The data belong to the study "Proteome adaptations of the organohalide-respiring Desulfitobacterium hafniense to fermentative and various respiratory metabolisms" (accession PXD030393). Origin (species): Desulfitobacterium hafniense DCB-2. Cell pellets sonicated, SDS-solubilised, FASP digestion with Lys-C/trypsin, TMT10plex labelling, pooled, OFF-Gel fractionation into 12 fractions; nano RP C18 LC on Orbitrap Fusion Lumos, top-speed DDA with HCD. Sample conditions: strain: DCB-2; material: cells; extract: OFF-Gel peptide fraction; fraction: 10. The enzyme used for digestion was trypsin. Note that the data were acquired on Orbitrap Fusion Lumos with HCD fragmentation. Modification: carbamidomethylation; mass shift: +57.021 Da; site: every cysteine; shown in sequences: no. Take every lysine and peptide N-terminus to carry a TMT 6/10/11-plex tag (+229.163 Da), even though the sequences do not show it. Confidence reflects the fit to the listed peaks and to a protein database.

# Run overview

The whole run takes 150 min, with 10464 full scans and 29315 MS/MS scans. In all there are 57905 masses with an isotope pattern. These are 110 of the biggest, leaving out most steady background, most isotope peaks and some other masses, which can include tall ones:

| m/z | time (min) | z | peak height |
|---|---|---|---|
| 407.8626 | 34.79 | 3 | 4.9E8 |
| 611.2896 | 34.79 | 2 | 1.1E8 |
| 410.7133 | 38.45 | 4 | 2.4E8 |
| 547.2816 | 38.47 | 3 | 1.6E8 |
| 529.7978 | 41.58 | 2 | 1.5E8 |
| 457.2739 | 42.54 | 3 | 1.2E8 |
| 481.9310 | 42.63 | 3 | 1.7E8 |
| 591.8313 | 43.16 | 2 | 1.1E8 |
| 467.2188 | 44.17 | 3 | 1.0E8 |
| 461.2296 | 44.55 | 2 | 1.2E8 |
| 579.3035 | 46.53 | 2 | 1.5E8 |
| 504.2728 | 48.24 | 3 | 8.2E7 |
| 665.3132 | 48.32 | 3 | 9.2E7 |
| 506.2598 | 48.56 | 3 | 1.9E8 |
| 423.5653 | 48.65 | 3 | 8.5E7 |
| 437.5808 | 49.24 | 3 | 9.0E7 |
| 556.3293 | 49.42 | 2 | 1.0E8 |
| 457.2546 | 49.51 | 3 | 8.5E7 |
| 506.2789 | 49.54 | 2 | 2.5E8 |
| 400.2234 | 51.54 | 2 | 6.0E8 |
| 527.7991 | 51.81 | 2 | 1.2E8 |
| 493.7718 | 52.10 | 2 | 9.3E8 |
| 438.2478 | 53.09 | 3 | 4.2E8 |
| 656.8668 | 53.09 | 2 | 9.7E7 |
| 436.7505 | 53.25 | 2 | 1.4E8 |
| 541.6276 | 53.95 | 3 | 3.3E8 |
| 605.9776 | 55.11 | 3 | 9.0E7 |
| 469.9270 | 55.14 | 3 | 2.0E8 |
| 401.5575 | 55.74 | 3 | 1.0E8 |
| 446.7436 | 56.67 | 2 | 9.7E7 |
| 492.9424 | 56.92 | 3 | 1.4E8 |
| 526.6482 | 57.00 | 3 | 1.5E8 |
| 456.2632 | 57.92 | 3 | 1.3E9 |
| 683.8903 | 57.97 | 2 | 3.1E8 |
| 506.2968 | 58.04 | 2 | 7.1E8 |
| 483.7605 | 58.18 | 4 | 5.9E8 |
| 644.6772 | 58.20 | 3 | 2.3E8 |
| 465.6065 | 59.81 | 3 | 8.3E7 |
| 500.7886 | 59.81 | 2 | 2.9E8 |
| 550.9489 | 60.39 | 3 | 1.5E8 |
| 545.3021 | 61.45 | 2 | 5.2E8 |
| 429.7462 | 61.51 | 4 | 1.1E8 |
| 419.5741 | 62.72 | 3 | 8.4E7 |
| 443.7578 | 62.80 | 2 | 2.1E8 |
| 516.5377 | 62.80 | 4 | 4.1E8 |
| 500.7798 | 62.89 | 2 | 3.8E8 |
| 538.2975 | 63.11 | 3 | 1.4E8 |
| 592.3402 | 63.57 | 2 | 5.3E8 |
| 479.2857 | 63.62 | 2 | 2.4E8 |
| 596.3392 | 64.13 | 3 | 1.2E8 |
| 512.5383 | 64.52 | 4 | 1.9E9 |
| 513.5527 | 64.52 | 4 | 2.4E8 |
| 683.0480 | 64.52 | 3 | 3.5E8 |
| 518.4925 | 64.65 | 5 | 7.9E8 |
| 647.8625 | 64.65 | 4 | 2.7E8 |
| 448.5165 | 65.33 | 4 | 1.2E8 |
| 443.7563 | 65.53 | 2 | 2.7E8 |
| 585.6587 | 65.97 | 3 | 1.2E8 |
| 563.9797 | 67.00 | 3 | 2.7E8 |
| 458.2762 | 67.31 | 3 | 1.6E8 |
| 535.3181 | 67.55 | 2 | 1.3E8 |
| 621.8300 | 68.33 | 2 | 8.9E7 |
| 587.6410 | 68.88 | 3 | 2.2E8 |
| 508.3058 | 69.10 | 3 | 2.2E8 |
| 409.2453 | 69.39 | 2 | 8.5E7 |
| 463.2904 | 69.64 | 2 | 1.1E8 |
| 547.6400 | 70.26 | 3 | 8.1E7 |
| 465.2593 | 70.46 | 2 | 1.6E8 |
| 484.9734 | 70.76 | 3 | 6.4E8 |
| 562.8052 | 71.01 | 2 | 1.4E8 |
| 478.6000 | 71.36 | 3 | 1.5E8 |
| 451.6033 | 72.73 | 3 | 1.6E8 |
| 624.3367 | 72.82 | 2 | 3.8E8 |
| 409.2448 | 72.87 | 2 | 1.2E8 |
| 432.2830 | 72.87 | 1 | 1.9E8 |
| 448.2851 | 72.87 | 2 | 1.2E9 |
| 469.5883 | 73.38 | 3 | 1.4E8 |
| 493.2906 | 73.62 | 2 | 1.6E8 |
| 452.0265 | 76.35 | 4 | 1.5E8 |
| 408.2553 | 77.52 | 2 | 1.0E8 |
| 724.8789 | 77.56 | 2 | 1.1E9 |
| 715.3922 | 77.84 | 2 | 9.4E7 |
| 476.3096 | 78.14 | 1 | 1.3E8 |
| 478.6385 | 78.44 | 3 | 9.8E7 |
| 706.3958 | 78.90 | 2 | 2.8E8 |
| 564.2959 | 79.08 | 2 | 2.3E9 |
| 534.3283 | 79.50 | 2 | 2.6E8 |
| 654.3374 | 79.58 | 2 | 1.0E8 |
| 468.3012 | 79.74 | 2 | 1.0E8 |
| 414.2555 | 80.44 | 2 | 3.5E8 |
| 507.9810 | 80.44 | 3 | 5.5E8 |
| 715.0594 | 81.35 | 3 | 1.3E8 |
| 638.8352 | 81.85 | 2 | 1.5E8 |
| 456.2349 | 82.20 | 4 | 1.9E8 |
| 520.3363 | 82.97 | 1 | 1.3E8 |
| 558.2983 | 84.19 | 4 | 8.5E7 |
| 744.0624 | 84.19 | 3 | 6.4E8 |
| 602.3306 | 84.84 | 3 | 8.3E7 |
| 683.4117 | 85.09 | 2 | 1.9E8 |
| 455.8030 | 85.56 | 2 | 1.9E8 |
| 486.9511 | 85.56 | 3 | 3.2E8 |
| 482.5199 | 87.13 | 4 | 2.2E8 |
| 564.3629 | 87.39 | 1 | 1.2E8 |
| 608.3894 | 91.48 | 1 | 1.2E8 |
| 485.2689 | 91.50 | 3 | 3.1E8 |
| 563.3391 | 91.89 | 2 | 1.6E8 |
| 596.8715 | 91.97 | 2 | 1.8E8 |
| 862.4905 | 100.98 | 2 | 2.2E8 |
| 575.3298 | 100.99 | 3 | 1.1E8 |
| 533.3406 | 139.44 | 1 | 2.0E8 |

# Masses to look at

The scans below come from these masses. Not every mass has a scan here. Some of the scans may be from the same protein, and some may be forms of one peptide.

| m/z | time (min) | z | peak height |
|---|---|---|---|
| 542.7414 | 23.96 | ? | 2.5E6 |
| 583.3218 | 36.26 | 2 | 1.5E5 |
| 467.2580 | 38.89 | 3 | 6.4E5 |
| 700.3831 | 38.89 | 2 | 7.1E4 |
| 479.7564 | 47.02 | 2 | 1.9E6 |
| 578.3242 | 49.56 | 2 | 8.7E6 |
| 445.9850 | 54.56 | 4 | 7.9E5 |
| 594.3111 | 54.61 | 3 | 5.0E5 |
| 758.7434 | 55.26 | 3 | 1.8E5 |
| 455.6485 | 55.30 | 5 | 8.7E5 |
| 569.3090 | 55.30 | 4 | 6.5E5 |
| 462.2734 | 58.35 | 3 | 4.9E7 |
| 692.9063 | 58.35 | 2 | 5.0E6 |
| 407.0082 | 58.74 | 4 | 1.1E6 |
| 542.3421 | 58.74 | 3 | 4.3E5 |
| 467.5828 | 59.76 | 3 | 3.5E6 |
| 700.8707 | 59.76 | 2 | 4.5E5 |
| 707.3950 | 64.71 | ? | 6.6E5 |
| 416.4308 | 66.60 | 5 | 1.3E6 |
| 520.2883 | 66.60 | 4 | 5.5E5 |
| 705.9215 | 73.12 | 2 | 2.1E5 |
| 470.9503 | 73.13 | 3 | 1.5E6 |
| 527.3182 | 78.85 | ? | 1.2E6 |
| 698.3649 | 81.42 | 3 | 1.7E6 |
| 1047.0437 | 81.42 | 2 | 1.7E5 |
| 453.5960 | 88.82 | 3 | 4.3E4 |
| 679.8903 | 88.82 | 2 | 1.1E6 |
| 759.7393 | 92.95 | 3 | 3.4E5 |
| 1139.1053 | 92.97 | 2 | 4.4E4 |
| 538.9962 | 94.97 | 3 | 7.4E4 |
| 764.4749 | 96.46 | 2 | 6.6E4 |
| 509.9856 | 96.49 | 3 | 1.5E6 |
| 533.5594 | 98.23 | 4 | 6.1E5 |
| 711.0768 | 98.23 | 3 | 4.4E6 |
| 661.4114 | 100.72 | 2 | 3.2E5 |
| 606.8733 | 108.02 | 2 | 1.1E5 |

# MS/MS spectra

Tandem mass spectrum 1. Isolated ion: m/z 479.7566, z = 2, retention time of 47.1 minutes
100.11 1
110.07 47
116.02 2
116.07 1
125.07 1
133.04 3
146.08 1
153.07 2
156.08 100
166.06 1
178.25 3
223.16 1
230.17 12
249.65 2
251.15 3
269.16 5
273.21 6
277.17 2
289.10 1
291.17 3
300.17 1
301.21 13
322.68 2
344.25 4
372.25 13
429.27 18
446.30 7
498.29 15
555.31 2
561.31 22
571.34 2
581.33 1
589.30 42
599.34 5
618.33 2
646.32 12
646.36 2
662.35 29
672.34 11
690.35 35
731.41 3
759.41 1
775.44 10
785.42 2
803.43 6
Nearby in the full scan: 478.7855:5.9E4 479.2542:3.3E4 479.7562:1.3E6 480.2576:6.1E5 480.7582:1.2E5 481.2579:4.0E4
Fragment assignments: 156.08 y1 +H | 269.16 y2 +L | 301.21 b1 +A | 372.25 b2 +A | 429.27 b3 +G | 589.30 b4 +C | 690.35 b5 +T | 803.43 b6 +L | 251.15 y2-H2O | 672.34 b5-H2O | 785.42 b6-H2O | 273.21 a1 | 344.25 a2 | 561.31 a4 | 662.35 a5 | 775.44 a6 | 289.10 int AGC | 110.07 imm H | 133.04 imm C(cam) | 230.17 tag ion
Ranking:
1) AAGCTLH	0.99
From: Phosphoesterase RecJ domain protein (Dhaf_3674, B8FR04)

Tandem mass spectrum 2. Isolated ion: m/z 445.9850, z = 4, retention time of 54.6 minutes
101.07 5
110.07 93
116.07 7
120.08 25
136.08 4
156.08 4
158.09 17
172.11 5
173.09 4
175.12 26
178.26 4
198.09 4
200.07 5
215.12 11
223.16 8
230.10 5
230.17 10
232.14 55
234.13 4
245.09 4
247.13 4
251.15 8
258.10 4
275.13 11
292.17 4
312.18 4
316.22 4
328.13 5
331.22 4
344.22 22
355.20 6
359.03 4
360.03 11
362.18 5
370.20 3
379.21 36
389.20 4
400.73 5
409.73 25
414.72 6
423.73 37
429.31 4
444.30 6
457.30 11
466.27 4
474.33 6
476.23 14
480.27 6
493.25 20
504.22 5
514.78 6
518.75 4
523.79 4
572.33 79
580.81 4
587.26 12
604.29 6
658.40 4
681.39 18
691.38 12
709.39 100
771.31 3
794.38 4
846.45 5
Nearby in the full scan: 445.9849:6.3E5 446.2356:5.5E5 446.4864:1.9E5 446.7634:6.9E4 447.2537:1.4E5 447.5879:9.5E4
Fragment assignments: 175.12 y1 +R | 232.14 y2 +G | 379.21 y3 +F | 493.25 y4 +N | 247.13 y4²⁺ | 344.22 b1 +N | 457.30 b2 +L | 572.33 b3 +D | 709.39 b4 +H | 355.20 b4²⁺ | 846.45 b5 +H | 423.73 b5²⁺ | 480.27 b6²⁺ +I | 523.79 b7²⁺ +S | 580.81 b8²⁺ +N | 158.09 y1-NH3 | 215.12 y2-NH3 | 362.18 y3-NH3 | 476.23 y4-NH3 | 604.29 y5-NH3 | 691.38 b4-H2O | 414.72 b5-H2O²⁺ | 514.78 b7-H2O²⁺ | 316.22 a1 | 429.31 a2 | 681.39 a4 | 223.16 int HI-CO | 251.15 int HI | 275.13 int HH | 504.22 int NQNF | 101.07 imm Q | 110.07 imm H | 120.08 imm F | 230.17 tag ion
Ranking:
1) NLDHHISNQNFGR	0.99
From: Phosphoesterase RecJ domain protein (Dhaf_3674, B8FR04)

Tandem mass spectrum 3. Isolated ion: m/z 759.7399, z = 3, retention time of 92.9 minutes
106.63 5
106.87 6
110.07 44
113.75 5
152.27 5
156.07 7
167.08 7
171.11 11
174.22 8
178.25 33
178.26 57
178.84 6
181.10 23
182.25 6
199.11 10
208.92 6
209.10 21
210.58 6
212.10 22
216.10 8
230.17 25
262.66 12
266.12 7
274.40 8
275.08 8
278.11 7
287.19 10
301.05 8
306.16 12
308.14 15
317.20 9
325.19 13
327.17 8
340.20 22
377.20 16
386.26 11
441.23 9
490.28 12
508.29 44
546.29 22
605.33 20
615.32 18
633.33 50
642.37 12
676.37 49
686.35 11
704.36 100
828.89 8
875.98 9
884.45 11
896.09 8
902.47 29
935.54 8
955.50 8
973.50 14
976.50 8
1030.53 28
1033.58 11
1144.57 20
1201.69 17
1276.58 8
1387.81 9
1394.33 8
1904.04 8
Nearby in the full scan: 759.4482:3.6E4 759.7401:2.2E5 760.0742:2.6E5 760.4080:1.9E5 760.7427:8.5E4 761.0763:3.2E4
Fragment assignments: 340.20 y3 +HAL | 508.29 y5 +PA | 935.54 y9 | 287.19 b1 +G | 386.26 b2 +V | 546.29 b3 +C | 633.33 b4 +S | 704.36 b5 +A | 902.47 b7 +PT | 973.50 b8 +A | 1030.53 b9 +G | 1144.57 b10 +N | 615.32 b4-H2O | 686.35 b5-H2O | 884.45 b7-H2O | 955.50 b8-H2O | 605.33 a4 | 676.37 a5 | 171.11 int PT-CO | 181.10 int PT-H2O | 199.11 int PT | 209.10 int AH | 212.10 int PN | 216.10 int NT | 306.16 int PAH | 325.19 int PNL | 327.17 int PTAG | 377.20 int PAHA | 110.07 imm H | 230.17 tag ion
Ranking:
1) GVCSAPTAGNTPNLSLPAHAL	0.99
From: DNA binding domain protein, excisionase family (Dhaf_4561, B8FWR4)

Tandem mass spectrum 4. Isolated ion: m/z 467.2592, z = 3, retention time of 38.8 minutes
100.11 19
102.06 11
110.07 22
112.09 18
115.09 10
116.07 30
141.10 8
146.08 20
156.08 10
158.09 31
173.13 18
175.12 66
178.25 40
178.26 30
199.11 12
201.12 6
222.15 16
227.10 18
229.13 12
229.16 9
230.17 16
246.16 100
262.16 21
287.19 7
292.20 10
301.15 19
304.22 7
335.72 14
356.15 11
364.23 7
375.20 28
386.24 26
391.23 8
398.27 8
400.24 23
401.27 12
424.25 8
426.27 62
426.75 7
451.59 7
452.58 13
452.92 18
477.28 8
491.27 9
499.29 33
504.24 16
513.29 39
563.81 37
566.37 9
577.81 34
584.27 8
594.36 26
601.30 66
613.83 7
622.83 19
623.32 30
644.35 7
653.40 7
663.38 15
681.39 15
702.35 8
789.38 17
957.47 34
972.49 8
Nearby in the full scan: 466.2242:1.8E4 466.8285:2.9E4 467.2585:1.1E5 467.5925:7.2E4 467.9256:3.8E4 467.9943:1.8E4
Fragment assignments: 175.12 y1 +R | 246.16 y2 +A | 375.20 y3 +E | 504.24 y4 +E | 601.30 y5 +P | 301.15 y5²⁺ | 702.35 y6 +T | 789.38 y7 +S | 957.47 y9 +PA | 287.19 b1 +G | 222.15 b2²⁺ +R | 400.24 b6²⁺ | 513.29 b8²⁺ +PE | 577.81 b9²⁺ +E | 158.09 y1-NH3 | 229.13 y2-NH3 | 584.27 y5-NH3 | 426.27 b2-NH3 | 262.16 b3-NH3²⁺ | 594.36 b4-NH3 | 681.39 b5-NH3 | 391.23 b6-H2O²⁺ | 199.11 int TP | 227.10 int PE | 356.15 int PEE | 102.06 imm E | 112.09 imm R-NH3 | 230.17 tag ion
Ranking:
1) GRPASTPEEAR	0.99
From: Succinate--CoA ligase (ADP-forming) (Dhaf_3089, B8G051)

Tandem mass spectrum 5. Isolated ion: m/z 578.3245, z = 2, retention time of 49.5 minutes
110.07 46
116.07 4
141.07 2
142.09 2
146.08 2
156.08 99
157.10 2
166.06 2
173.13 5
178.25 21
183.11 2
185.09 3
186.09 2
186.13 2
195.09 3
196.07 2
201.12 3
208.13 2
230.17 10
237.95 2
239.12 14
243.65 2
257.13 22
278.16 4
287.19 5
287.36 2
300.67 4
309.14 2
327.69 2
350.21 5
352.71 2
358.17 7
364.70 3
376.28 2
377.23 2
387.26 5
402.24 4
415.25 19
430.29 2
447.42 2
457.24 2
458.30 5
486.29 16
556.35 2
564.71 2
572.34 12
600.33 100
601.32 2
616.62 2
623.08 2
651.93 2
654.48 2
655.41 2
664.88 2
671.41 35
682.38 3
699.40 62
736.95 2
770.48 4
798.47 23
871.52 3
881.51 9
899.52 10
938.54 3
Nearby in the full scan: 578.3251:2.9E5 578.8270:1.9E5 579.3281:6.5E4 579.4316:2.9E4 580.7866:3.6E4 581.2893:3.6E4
Fragment assignments: 156.08 y1 +H | 257.13 y2 +T | 358.17 y3 +T | 457.24 y4 +V | 287.19 b1 +G | 415.25 b2 +Q | 486.29 b3 +A | 600.33 b4 +N | 699.40 b5 +V | 798.47 b6 +V | 899.52 b7 +T | 239.12 y2-H2O | 682.38 b5-NH3 | 881.51 b7-H2O | 387.26 a2 | 458.30 a3 | 572.34 a4 | 671.41 a5 | 770.48 a6 | 871.52 a7 | 173.13 int VT-CO | 183.11 int VT-H2O | 186.09 int AN | 201.12 int VT | 110.07 imm H | 230.17 tag ion
Ranking:
1) GQANVVTTH	0.99
From: DNA binding domain protein, excisionase family (Dhaf_4561, B8FWR4)

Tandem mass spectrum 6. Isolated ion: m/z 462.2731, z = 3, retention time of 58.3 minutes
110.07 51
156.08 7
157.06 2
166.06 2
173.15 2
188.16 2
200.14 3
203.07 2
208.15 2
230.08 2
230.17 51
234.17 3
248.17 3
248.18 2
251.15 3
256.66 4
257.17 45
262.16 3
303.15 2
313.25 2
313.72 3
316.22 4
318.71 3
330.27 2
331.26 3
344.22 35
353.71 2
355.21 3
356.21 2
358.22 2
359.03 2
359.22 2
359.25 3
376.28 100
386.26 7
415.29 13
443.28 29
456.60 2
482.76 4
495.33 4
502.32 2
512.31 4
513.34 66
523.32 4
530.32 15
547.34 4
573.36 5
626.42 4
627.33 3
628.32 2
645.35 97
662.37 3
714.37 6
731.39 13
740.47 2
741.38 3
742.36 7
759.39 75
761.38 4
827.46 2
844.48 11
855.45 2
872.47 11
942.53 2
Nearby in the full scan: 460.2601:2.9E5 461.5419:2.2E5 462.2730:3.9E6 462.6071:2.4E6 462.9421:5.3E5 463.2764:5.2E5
Fragment assignments: 376.28 y1 +K | 513.34 y2 +H | 257.17 y2²⁺ | 626.42 y3 +L | 313.72 y3²⁺ | 740.47 y4 +N | 942.53 y6 +SD | 344.22 b1 +N | 443.28 b2 +V | 530.32 b3 +S | 645.35 b4 +D | 759.39 b5 +N | 872.47 b6 +L | 359.25 y1-NH3 | 495.33 y2-H2O | 512.31 b3-H2O | 627.33 b4-H2O | 628.32 b4-NH3 | 741.38 b5-H2O | 742.36 b5-NH3 | 855.45 b6-NH3 | 316.22 a1 | 415.29 a2 | 502.32 a3 | 731.39 a5 | 844.48 a6 | 456.60 precursor-NH3³⁺ | 203.07 int SD | 230.08 int DN | 251.15 int LH | 110.07 imm H | 230.17 tag ion
Ranking:
1) NVSDNLHK	0.99
From: 2-isopropylmalate synthase (leuA, Q24PE3)

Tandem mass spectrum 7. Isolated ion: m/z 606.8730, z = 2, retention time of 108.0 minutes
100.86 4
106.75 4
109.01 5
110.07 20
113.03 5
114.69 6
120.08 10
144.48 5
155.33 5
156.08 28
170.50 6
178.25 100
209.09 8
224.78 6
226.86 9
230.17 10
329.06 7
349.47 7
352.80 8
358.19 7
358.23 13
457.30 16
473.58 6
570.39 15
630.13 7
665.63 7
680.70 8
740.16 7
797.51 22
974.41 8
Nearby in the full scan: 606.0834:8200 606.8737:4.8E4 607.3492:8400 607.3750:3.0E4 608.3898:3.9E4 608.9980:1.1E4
Fragment assignments: 156.08 y1 +H | 358.23 b1 +Q | 457.30 b2 +V | 570.39 b3 +I | 797.51 b5 +LN | 110.07 imm H | 120.08 imm F | 230.17 tag ion
Ranking:
1) QVILNLFH	0.98
From: histidine kinase (Dhaf_1006, B8FYH9)

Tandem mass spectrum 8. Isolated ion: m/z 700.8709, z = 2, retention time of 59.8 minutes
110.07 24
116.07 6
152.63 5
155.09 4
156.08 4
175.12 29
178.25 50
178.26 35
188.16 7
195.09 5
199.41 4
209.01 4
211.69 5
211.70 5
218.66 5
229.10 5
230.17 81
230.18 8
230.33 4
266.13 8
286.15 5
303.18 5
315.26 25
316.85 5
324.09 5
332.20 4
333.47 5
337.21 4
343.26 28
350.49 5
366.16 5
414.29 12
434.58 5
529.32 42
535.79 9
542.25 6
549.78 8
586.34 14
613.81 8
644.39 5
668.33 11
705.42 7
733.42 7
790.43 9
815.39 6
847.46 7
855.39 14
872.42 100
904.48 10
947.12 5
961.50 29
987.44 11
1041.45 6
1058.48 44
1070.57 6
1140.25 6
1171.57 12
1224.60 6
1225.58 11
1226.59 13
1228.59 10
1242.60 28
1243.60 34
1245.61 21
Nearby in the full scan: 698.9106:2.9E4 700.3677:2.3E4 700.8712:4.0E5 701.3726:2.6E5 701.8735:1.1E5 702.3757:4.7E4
Fragment assignments: 175.12 y1 +R | 303.18 y2 +Q | 668.33 y7 | 815.39 y8 +F | 872.42 y9 +G | 987.44 y10 +D | 1058.48 y11 +A | 343.26 b1 +I | 414.29 b2 +A | 529.32 b3 +D | 586.34 b4 +G | 733.42 b5 +F | 790.43 b6 +G | 847.46 b7 +G | 904.48 b8 +G | 961.50 b9 +G | 549.78 b10²⁺ +H | 613.81 b11²⁺ +Q | 286.15 y2-NH3 | 855.39 y9-NH3 | 1041.45 y11-NH3 | 315.26 a1 | 705.42 a5 | 195.09 int GH | 266.13 int HQ | 110.07 imm H | 230.17 tag ion
Ranking:
1) IADGFGGGGHQR	0.99
From: Phosphoesterase RecJ domain protein (Dhaf_3674, B8FR04)

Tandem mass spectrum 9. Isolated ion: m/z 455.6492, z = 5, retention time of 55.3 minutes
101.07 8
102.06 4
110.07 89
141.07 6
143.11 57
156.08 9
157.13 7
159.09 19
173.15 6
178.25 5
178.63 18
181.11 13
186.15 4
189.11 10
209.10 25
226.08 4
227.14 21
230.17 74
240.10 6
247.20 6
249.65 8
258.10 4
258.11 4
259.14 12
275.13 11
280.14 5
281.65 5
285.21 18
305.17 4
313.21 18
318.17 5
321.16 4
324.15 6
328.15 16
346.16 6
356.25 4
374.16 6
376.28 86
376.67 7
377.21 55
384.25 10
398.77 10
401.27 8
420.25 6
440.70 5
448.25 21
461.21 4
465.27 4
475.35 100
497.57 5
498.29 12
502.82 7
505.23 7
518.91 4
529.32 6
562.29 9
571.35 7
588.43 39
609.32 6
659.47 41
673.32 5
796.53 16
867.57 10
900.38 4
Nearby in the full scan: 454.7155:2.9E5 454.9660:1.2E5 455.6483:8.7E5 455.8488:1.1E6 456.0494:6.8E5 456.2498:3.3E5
Fragment assignments: 376.28 y1 +K | 475.35 y2 +V | 588.43 y3 +I | 659.47 y4 +A | 796.53 y5 +H | 398.77 y5²⁺ | 867.57 y6 +A | 502.82 y7²⁺ +H | 571.35 y8²⁺ +H | 377.21 b1 +M(ox) | 448.25 b2 +A | 562.29 b3 +N | 384.25 b2-CH4SO | 498.29 b3-CH4SO | 673.32 b4-NH3 | 420.25 a2 | 181.11 int HA-CO | 209.10 int HA | 240.10 int QE-H2O | 258.11 int QE | 275.13 int HH | 280.14 int AHA | 324.15 int WH | 346.16 int HHA | 461.21 int WHH | 101.07 imm Q | 102.06 imm E | 110.07 imm H | 159.09 imm W | 230.17 tag ion
Ranking:
1) M(ox)ANQEQWHHAHAIVK	0.99
From: Succinate--CoA ligase (ADP-forming) (Dhaf_3089, B8G051)

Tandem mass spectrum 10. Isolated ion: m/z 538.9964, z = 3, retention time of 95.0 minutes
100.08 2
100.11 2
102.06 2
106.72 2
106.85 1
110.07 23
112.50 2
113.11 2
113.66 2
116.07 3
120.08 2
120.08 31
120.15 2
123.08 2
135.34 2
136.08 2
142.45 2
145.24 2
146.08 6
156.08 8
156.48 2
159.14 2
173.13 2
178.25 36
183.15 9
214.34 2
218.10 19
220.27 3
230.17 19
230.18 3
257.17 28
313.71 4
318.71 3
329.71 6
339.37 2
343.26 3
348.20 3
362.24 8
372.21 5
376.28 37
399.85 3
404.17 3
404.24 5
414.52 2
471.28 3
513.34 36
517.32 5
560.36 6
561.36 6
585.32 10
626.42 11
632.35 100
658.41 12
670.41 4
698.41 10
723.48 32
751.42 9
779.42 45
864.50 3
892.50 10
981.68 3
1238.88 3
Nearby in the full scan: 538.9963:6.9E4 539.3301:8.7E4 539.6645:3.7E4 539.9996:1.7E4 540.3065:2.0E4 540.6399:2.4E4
Fragment assignments: 376.28 y1 +K | 513.34 y2 +H | 257.17 y2²⁺ | 626.42 y3 +L | 313.71 y3²⁺ | 723.48 y4 +P | 362.24 y4²⁺ | 404.24 b2 +SS | 517.32 b3 +L | 632.35 b4 +D | 779.42 b5 +F | 892.50 b6 +I | 751.42 a5 | 348.20 int PLH | 110.07 imm H | 120.08 imm F | 230.17 tag ion
Ranking:
1) SSLDFIPLHK	0.99
From: DNA binding domain protein, excisionase family (Dhaf_4561, B8FWR4)

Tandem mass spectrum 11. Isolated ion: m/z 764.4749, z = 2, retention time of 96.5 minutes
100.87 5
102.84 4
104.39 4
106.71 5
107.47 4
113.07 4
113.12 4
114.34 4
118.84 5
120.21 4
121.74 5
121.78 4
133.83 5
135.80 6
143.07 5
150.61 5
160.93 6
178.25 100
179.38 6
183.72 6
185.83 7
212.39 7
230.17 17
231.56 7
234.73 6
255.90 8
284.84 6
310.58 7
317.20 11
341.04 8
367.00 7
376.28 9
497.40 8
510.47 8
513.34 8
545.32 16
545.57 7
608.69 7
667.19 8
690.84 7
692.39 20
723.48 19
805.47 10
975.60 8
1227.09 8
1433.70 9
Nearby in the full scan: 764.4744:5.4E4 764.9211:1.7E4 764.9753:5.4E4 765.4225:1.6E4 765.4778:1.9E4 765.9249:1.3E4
Compared with scan 10, the neutral mass is about 87.03 Da lighter. The peaks in common include scan 10's y1, y2 and y4. Shifted by that mass: that scan's b2 to 317.20 (b1 here), b4 to 545.32 (b3 here), b5 to 692.39 (b4 here), b6 to 805.47 (b5 here).
Fragment assignments: 376.28 y1 +K | 513.34 y2 +H | 723.48 y4 +PL | 317.20 b1 +S | 545.32 b3 +LD | 692.39 b4 +F | 805.47 b5 +I | 230.17 tag ion
Ranking:
1) SLDFIPLHK	0.99
From: DNA binding domain protein, excisionase family (Dhaf_4561, B8FWR4)

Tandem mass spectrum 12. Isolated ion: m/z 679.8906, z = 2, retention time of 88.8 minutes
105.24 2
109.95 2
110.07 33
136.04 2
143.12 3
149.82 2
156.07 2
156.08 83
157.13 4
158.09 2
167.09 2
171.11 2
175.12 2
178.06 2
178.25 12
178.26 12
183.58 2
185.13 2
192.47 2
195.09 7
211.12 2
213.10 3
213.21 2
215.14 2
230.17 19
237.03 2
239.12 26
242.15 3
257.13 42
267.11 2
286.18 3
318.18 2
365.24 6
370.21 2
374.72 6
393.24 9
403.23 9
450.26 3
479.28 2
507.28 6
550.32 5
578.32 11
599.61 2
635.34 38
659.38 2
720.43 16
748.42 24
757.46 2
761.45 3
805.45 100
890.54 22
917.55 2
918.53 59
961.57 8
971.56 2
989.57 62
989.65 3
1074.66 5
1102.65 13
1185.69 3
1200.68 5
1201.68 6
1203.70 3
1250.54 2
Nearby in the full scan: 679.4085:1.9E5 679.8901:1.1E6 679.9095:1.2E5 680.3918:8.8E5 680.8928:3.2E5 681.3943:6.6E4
Fragment assignments: 156.08 y1 +H | 257.13 y2 +T | 370.21 y3 +I | 393.24 b1 +Y | 450.26 b2 +G | 507.28 b3 +G | 578.32 b4 +A | 635.34 b5 +G | 748.42 b6 +L | 805.45 b7 +G | 918.53 b8 +L | 989.57 b9 +A | 1102.65 b10 +I | 1203.70 b11 +T | 239.12 y2-H2O | 971.56 b9-H2O | 1185.69 b11-H2O | 365.24 a1 | 479.28 a3 | 550.32 a4 | 720.43 a6 | 890.54 a8 | 961.57 a9 | 1074.66 a10 | 143.12 int GL-CO | 157.13 int LA-CO | 171.11 int GL | 185.13 int LA | 215.14 int IT | 242.15 int AGL | 286.18 int AIT | 110.07 imm H | 230.17 tag ion
Ranking:
1) YGGAGLGLAITH	0.99
From: histidine kinase (Dhaf_1006, B8FYH9)

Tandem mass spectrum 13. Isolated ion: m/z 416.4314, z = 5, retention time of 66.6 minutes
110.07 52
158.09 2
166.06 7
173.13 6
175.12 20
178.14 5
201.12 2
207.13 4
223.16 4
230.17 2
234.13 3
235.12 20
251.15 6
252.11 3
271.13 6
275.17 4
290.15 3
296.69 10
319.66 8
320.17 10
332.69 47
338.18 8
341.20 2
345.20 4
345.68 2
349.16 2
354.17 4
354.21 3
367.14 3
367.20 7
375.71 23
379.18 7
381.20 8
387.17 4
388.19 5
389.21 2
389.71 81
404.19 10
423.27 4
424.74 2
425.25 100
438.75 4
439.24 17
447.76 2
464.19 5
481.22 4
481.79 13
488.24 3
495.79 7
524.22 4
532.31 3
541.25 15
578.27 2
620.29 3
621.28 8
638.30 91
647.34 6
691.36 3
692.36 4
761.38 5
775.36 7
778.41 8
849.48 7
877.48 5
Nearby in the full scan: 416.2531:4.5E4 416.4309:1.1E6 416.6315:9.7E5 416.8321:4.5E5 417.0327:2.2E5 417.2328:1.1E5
Fragment assignments: 175.12 y1 +R | 290.15 y2 +D | 404.19 y3 +N | 541.25 y4 +H | 271.13 y4²⁺ | 638.30 y5 +P | 319.66 y5²⁺ | 775.36 y6 +H | 388.19 y6²⁺ | 488.24 y8²⁺ +SL | 275.17 b2²⁺ +YR | 332.69 b3²⁺ +D | 778.41 b4 +N | 389.71 b4²⁺ | 877.48 b5 +V | 439.24 b5²⁺ | 495.79 b6²⁺ +I | 158.09 y1-NH3 | 387.17 y3-NH3 | 524.22 y4-NH3 | 620.29 y5-H2O | 621.28 y5-NH3 | 379.18 y6-H2O²⁺ | 532.31 b2-NH3 | 647.34 b3-NH3 | 761.38 b4-NH3 | 381.20 b4-NH3²⁺ | 849.48 a5 | 173.13 int LS-CO | 201.12 int LS | 207.13 int HP-CO | 223.16 int LH-CO | 235.12 int HP | 251.15 int LH | 252.11 int HN | 320.17 int SLH-H2O | 338.18 int SLH | 349.16 int PHN | 367.14 int HND | 464.19 int PHND | 110.07 imm H | 230.17 tag ion
Ranking:
1) YRDNVILSLHPHNDR	0.99
From: 2-isopropylmalate synthase (leuA, Q24PE3)

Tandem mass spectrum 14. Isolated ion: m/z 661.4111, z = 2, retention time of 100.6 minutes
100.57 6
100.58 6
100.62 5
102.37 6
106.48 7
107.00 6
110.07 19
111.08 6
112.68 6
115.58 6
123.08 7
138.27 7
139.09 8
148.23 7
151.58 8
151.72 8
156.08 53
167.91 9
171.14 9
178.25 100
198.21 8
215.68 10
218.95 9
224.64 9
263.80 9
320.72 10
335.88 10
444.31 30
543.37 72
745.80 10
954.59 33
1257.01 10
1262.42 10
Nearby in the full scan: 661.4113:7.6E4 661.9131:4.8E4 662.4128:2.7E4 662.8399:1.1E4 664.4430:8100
Fragment assignments: 156.08 y1 +H | 444.31 b2 +TL | 543.37 b3 +V | 954.59 b7 | 110.07 imm H
Ranking:
1) TLVPLSNIVH	0.55
2) something unlisted	0.45
From: histidine kinase (Dhaf_1006, B8FYH9), if the peptide is right

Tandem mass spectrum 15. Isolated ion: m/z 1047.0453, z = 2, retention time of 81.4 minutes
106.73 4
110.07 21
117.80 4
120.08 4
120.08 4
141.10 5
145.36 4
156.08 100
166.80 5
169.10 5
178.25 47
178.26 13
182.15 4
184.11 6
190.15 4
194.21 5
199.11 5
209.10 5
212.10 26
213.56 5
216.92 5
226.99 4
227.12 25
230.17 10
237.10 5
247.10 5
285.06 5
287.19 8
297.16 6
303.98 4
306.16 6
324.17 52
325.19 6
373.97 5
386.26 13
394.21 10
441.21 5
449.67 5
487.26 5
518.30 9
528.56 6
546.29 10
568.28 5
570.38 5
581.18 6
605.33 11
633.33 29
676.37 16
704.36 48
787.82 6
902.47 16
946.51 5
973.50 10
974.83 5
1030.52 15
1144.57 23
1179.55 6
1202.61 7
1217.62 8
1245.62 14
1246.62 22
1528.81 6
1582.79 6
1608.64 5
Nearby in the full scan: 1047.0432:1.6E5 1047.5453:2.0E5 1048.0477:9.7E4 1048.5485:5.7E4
Compared with scan 3, the neutral mass is about 184.12 Da lighter. The peaks in common include that scan's b2, b3, b4, b5, b7, b8, b9 and b10. Shifted by that mass: scan 3's y3 to 156.08 (y1 here), y5 to 324.17 (y3 here).
Fragment assignments: 156.08 y1 +H | 227.12 y2 +A | 324.17 y3 +P | 287.19 b1 +G | 386.26 b2 +V | 546.29 b3 +C | 633.33 b4 +S | 704.36 b5 +A | 902.47 b7 +PT | 973.50 b8 +A | 1030.52 b9 +G | 1144.57 b10 +N | 1245.62 b11 +T | 209.10 y2-H2O | 306.16 y3-H2O | 518.30 a3 | 605.33 a4 | 676.37 a5 | 1217.62 a11 | 141.10 int AP-CO | 169.10 int AP | 184.11 int PN-CO | 199.11 int PT | 212.10 int PN | 325.19 int PNL | 441.21 int PTAGN | 110.07 imm H | 230.17 tag ion
Ranking:
1) GVCSAPTAGNTPNLSLPAH	0.99
From: DNA binding domain protein, excisionase family (Dhaf_4561, B8FWR4)

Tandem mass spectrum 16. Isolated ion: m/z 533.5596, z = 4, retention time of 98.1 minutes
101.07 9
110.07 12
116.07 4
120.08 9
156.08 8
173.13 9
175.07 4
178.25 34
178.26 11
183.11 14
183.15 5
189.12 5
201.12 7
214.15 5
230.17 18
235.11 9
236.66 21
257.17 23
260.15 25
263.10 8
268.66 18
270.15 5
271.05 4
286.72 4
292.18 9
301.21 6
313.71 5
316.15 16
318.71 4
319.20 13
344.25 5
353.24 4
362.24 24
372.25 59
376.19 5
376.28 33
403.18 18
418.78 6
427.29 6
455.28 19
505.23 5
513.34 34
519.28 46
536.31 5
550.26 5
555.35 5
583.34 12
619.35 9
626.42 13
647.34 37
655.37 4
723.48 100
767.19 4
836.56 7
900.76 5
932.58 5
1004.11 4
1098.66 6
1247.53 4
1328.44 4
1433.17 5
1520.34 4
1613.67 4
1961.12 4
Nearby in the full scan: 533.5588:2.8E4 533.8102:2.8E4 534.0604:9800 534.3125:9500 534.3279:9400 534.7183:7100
Compared with scan 10, the neutral mass is about 516.24 Da heavier. Shared peaks include scan 10's y1, y2, y2²⁺, y3, y3²⁺, y4 and y4²⁺.
Fragment assignments: 376.28 y1 +K | 513.34 y2 +H | 257.17 y2²⁺ | 626.42 y3 +L | 313.71 y3²⁺ | 723.48 y4 +P | 362.24 y4²⁺ | 836.56 y5 +I | 418.78 y5²⁺ | 1098.66 y7 +DF | 301.21 b1 +A | 372.25 b2 +A | 519.28 b3 +M(ox) | 647.34 b4 +Q | 455.28 b3-CH4SO | 583.34 b4-CH4SO | 344.25 a2 | 619.35 a4 | 173.13 int SL-CO | 175.07 int SS | 183.11 int SL-H2O | 201.12 int SL | 235.11 int DF-CO | 263.10 int DF | 316.15 int SLD | 376.19 int LDF | 403.18 int SSLD | 101.07 imm Q | 110.07 imm H | 120.08 imm F | 230.17 tag ion
Ranking:
1) AAM(ox)QVSSLDFIPLHK	0.99
From: DNA binding domain protein, excisionase family (Dhaf_4561, B8FWR4)

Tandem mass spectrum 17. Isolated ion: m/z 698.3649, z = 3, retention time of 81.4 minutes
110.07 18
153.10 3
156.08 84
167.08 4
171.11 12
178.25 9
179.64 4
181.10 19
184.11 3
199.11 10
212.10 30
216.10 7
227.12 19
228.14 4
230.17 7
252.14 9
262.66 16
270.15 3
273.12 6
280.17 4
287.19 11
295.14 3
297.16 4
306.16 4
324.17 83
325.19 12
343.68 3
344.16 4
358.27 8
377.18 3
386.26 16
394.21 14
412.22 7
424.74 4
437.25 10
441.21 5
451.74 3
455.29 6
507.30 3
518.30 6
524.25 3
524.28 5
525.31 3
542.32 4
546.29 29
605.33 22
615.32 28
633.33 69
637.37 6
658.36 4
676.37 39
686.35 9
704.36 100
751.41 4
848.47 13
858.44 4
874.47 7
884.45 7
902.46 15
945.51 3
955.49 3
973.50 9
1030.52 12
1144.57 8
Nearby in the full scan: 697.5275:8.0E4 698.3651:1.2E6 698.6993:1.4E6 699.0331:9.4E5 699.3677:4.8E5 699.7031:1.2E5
The same neutral mass as scan 15, in a different charge state and at about the same time. Recurring here: scan 15's b5, b7, b8, b9, b10, y1, y2 and y3.
Fragment assignments: 156.08 y1 +H | 227.12 y2 +A | 324.17 y3 +P | 437.25 y4 +L | 524.28 y5 +S | 637.37 y6 +L | 751.41 y7 +N | 848.47 y8 +P | 424.74 y8²⁺ | 287.19 b1 +G | 386.26 b2 +V | 546.29 b3 +C | 633.33 b4 +S | 704.36 b5 +A | 902.46 b7 +PT | 973.50 b8 +A | 1030.52 b9 +G | 1144.57 b10 +N | 306.16 y3-H2O | 615.32 b4-H2O | 686.35 b5-H2O | 884.45 b7-H2O | 955.49 b8-H2O | 358.27 a2 | 518.30 a3 | 605.33 a4 | 676.37 a5 | 874.47 a7 | 945.51 a8 | 171.11 int PT-CO | 181.10 int PT-H2O | 184.11 int PN-CO | 199.11 int PT | 212.10 int PN | 216.10 int NT | 228.14 int NL | 252.14 int APT-H2O | 270.15 int APT | 273.12 int GNT | 325.19 int PNL | 344.16 int TAGN | 412.22 int PNLS | 441.21 int PTAGN | 525.31 int PNLSL | 110.07 imm H | 230.17 tag ion
Ranking:
1) GVCSAPTAGNTPNLSLPAH	0.99
From: DNA binding domain protein, excisionase family (Dhaf_4561, B8FWR4)

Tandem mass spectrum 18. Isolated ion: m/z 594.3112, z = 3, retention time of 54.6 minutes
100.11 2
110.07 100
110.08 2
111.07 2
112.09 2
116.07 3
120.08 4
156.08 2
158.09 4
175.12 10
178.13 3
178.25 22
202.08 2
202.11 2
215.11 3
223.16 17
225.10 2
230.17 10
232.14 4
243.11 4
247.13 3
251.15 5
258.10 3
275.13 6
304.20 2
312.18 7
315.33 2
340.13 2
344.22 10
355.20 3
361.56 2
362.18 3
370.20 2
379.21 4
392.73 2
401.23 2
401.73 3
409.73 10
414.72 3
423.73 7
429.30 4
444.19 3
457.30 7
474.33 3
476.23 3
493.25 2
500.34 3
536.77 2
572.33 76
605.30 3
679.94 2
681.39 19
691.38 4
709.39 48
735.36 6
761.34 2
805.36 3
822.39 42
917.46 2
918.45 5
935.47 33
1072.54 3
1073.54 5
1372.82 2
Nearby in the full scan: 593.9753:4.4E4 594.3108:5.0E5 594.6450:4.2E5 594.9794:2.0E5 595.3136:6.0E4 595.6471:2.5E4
Same neutral mass as scan 2, in a different charge state and at about the same time. Recurring here: scan 2's b4, b4²⁺, b5²⁺, y1, y2, y3, y4 and y4²⁺.
Fragment assignments: 175.12 y1 +R | 232.14 y2 +G | 379.21 y3 +F | 493.25 y4 +N | 247.13 y4²⁺ | 735.36 y6 +NQ | 822.39 y7 +S | 935.47 y8 +I | 1072.54 y9 +H | 536.77 y9²⁺ | 605.30 y10²⁺ +H | 344.22 b1 +N | 457.30 b2 +L | 572.33 b3 +D | 709.39 b4 +H | 355.20 b4²⁺ | 423.73 b5²⁺ +H | 158.09 y1-NH3 | 215.11 y2-NH3 | 362.18 y3-NH3 | 476.23 y4-NH3 | 805.36 y7-NH3 | 917.46 y8-H2O | 918.45 y8-NH3 | 691.38 b4-H2O | 414.72 b5-H2O²⁺ | 429.30 a2 | 681.39 a4 | 202.08 int SN | 223.16 int HI-CO | 243.11 int NQ | 251.15 int HI | 275.13 int HH | 444.19 int SNQN | 110.07 imm H | 112.09 imm R-NH3 | 120.08 imm F | 230.17 tag ion
Ranking:
1) NLDHHISNQNFGR	0.99
From: Phosphoesterase RecJ domain protein (Dhaf_3674, B8FR04)

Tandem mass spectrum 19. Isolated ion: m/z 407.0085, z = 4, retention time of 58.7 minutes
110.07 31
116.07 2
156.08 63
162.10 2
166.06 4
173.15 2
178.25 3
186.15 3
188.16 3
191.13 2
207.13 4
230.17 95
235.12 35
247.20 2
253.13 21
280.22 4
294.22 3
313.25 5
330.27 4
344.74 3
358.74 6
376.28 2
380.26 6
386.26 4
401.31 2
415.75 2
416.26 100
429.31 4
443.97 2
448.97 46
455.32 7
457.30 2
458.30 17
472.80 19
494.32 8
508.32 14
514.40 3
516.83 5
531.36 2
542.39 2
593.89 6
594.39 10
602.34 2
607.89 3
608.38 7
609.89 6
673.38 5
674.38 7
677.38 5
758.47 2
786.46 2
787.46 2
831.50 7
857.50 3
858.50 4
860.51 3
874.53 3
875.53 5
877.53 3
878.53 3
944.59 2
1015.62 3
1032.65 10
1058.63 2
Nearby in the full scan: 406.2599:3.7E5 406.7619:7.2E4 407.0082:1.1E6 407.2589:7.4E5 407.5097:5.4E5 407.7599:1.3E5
Fragment assignments: 156.08 y1 +H | 253.13 y2 +P | 294.22 b1²⁺ +K | 358.74 b2²⁺ +E | 831.50 b3 +D | 416.26 b3²⁺ | 944.59 b4 +L | 472.80 b4²⁺ | 1015.62 b5 +A | 508.32 b5²⁺ | 458.30 b6³⁺ +K | 235.12 y2-H2O | 401.31 int AK-CO | 429.31 int AK | 455.32 int KP | 542.39 int LAK | 110.07 imm H | 230.17 tag ion
Ranking:
1) KEDLAKPH	0.99
From: DNA binding domain protein, excisionase family (Dhaf_4561, B8FWR4)

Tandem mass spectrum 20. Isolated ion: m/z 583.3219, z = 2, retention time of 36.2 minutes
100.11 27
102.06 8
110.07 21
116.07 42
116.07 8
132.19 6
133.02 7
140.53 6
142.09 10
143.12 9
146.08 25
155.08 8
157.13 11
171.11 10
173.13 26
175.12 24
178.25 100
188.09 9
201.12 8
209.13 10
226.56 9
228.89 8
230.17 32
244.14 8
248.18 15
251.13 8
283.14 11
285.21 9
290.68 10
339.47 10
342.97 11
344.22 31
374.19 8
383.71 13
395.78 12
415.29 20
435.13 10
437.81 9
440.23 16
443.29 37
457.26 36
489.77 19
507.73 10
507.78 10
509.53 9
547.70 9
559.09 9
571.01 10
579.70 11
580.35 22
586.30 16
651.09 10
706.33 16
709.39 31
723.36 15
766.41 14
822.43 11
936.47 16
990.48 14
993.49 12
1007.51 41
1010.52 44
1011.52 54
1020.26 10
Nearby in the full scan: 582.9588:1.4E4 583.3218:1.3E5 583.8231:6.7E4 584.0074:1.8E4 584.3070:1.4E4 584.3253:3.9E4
Fragment assignments: none made
Ranking: unassigned

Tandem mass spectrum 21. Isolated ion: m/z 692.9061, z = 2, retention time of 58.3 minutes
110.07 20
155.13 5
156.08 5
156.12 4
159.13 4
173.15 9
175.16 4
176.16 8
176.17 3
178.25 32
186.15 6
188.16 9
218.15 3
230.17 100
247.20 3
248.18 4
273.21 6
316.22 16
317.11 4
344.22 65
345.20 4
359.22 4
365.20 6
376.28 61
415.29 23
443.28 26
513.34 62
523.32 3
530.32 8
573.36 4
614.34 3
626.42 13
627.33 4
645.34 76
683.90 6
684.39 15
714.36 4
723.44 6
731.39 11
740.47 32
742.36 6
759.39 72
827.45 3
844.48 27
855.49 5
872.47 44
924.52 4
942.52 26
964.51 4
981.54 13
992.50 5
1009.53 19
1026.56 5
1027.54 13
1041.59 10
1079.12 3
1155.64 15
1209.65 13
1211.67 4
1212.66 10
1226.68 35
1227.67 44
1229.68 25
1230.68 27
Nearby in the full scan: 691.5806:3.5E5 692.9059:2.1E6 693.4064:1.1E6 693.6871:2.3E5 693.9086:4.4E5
The same neutral mass as scan 6, at another charge and at about the same time. Recurring here: scan 6's b4, b5, b6, y1, y2, y3, y4 and y6.
Fragment assignments: 376.28 y1 +K | 513.34 y2 +H | 626.42 y3 +L | 740.47 y4 +N | 855.49 y5 +D | 942.52 y6 +S | 1041.59 y7 +V | 344.22 b1 +N | 443.28 b2 +V | 530.32 b3 +S | 645.34 b4 +D | 759.39 b5 +N | 872.47 b6 +L | 1009.53 b7 +H | 723.44 y4-NH3 | 924.52 y6-H2O | 627.33 b4-H2O | 742.36 b5-NH3 | 992.50 b7-NH3 | 316.22 a1 | 415.29 a2 | 731.39 a5 | 844.48 a6 | 981.54 a7 | 683.90 precursor-H2O²⁺ | 684.39 precursor-NH3²⁺ | 317.11 int SDN | 365.20 int NLH | 110.07 imm H | 230.17 tag ion
Ranking:
1) NVSDNLHK	0.99
From: 2-isopropylmalate synthase (leuA, Q24PE3)

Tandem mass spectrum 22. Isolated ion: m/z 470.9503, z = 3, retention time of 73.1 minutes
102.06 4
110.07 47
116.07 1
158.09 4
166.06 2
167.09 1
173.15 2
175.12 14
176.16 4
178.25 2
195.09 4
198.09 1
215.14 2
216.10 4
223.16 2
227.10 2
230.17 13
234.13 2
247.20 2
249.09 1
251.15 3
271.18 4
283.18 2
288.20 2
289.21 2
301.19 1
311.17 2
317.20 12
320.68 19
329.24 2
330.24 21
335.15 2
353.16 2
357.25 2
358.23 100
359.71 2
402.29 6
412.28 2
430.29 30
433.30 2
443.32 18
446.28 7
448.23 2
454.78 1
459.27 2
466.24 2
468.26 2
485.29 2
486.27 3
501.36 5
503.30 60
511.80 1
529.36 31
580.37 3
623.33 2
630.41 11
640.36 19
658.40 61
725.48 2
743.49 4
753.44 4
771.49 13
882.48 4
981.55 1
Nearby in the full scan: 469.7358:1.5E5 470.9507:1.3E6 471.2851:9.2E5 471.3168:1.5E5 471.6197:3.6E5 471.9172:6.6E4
Fragment assignments: 175.12 y1 +R | 288.20 y2 +L | 446.28 y4 +GT | 503.30 y5 +G | 640.36 y6 +H | 320.68 y6²⁺ | 753.44 y7 +L | 882.48 y8 +E | 981.55 y9 +V | 317.20 b1 +S | 430.29 b2 +L | 529.36 b3 +V | 658.40 b4 +E | 771.49 b5 +L | 454.78 b6²⁺ +H | 511.80 b8²⁺ +GG | 158.09 y1-NH3 | 271.18 y2-NH3 | 485.29 y5-H2O | 486.27 y5-NH3 | 623.33 y6-NH3 | 412.28 b2-H2O | 289.21 a1 | 402.29 a2 | 501.36 a3 | 630.41 a4 | 743.49 a5 | 167.09 int HG-CO | 195.09 int HG | 198.09 int GGT-H2O | 215.14 int TL | 216.10 int GGT | 223.16 int LH-CO | 251.15 int LH | 353.16 int HGGT | 102.06 imm E | 110.07 imm H | 230.17 tag ion
Ranking:
1) SLVELHGGTLR	0.99
From: histidine kinase (Dhaf_1006, B8FYH9)

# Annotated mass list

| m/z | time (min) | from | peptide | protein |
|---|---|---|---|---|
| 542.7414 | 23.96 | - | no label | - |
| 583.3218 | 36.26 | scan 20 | no label | - |
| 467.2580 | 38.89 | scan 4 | GRPASTPEEAR | Succinate--CoA ligase (ADP-forming) (B8G051) |
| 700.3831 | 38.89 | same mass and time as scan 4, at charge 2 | GRPASTPEEAR | Succinate--CoA ligase (ADP-forming) (B8G051) |
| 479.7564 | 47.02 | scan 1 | AAGCTLH | Phosphoesterase RecJ domain protein (B8FR04) |
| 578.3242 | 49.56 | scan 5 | GQANVVTTH | DNA binding domain protein, excisionase family (B8FWR4) |
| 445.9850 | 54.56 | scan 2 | NLDHHISNQNFGR | Phosphoesterase RecJ domain protein (B8FR04) |
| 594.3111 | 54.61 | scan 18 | NLDHHISNQNFGR | Phosphoesterase RecJ domain protein (B8FR04) |
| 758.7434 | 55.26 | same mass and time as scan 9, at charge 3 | M(ox)ANQEQWHHAHAIVK | Succinate--CoA ligase (ADP-forming) (B8G051) |
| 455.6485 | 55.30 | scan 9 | M(ox)ANQEQWHHAHAIVK | Succinate--CoA ligase (ADP-forming) (B8G051) |
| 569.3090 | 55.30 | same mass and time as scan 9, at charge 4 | M(ox)ANQEQWHHAHAIVK | Succinate--CoA ligase (ADP-forming) (B8G051) |
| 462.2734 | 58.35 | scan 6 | NVSDNLHK | leuA |
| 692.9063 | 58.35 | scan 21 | NVSDNLHK | leuA |
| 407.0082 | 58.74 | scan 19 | KEDLAKPH | DNA binding domain protein, excisionase family (B8FWR4) |
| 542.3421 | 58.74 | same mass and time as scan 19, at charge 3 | KEDLAKPH | DNA binding domain protein, excisionase family (B8FWR4) |
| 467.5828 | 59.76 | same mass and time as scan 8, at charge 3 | IADGFGGGGHQR | Phosphoesterase RecJ domain protein (B8FR04) |
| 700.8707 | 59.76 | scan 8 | IADGFGGGGHQR | Phosphoesterase RecJ domain protein (B8FR04) |
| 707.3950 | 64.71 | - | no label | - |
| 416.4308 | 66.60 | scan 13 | YRDNVILSLHPHNDR | leuA |
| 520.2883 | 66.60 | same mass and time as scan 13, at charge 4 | YRDNVILSLHPHNDR | leuA |
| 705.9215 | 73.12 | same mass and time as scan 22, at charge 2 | SLVELHGGTLR | histidine kinase (B8FYH9) |
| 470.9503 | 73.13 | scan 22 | SLVELHGGTLR | histidine kinase (B8FYH9) |
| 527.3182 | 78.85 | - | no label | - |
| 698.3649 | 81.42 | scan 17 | GVCSAPTAGNTPNLSLPAH | DNA binding domain protein, excisionase family (B8FWR4) |
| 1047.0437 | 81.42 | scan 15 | GVCSAPTAGNTPNLSLPAH | DNA binding domain protein, excisionase family (B8FWR4) |
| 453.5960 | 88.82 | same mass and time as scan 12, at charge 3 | YGGAGLGLAITH | histidine kinase (B8FYH9) |
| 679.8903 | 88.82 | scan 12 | YGGAGLGLAITH | histidine kinase (B8FYH9) |
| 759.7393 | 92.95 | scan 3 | GVCSAPTAGNTPNLSLPAHAL | DNA binding domain protein, excisionase family (B8FWR4) |
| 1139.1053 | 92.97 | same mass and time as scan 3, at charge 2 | GVCSAPTAGNTPNLSLPAHAL | DNA binding domain protein, excisionase family (B8FWR4) |
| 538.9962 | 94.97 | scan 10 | SSLDFIPLHK | DNA binding domain protein, excisionase family (B8FWR4) |
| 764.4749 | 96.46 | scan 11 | SLDFIPLHK | DNA binding domain protein, excisionase family (B8FWR4) |
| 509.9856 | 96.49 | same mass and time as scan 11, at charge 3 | SLDFIPLHK | DNA binding domain protein, excisionase family (B8FWR4) |
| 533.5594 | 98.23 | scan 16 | AAM(ox)QVSSLDFIPLHK | DNA binding domain protein, excisionase family (B8FWR4) |
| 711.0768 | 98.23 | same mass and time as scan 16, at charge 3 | AAM(ox)QVSSLDFIPLHK | DNA binding domain protein, excisionase family (B8FWR4) |
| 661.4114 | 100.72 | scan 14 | TLVPLSNIVH (uncertain) | histidine kinase (B8FYH9), if the peptide is right |
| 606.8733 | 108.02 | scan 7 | QVILNLFH | histidine kinase (B8FYH9) |

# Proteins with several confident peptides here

- Scans 1, 2, 8 and 18: 3 peptides of Phosphoesterase RecJ domain protein (Dhaf_3674, B8FR04). These scans cover residues 108-120 and 284-302 of its 326 residues.
- Scans 3, 5, 10, 11, 15, 16, 17 and 19: 7 peptides of DNA binding domain protein, excisionase family (Dhaf_4561, B8FWR4). These scans cover residues 56-76, 146-154, 270-284 and 293-300 of its 335 residues.
- Scans 4 and 9: 2 peptides of Succinate--CoA ligase (ADP-forming) (Dhaf_3089, B8G051). These scans cover residues 23-33 and 329-343 of its 425 residues.
- Scans 6, 13 and 21: 2 peptides of 2-isopropylmalate synthase (leuA, Q24PE3). These scans cover residues 234-248 and 414-421 of its 557 residues.
- Scans 7, 12 and 22: 3 peptides of histidine kinase (Dhaf_1006, B8FYH9). These scans cover residues 398-405 and 463-485 of its 503 residues. Scan 14 may belong here too.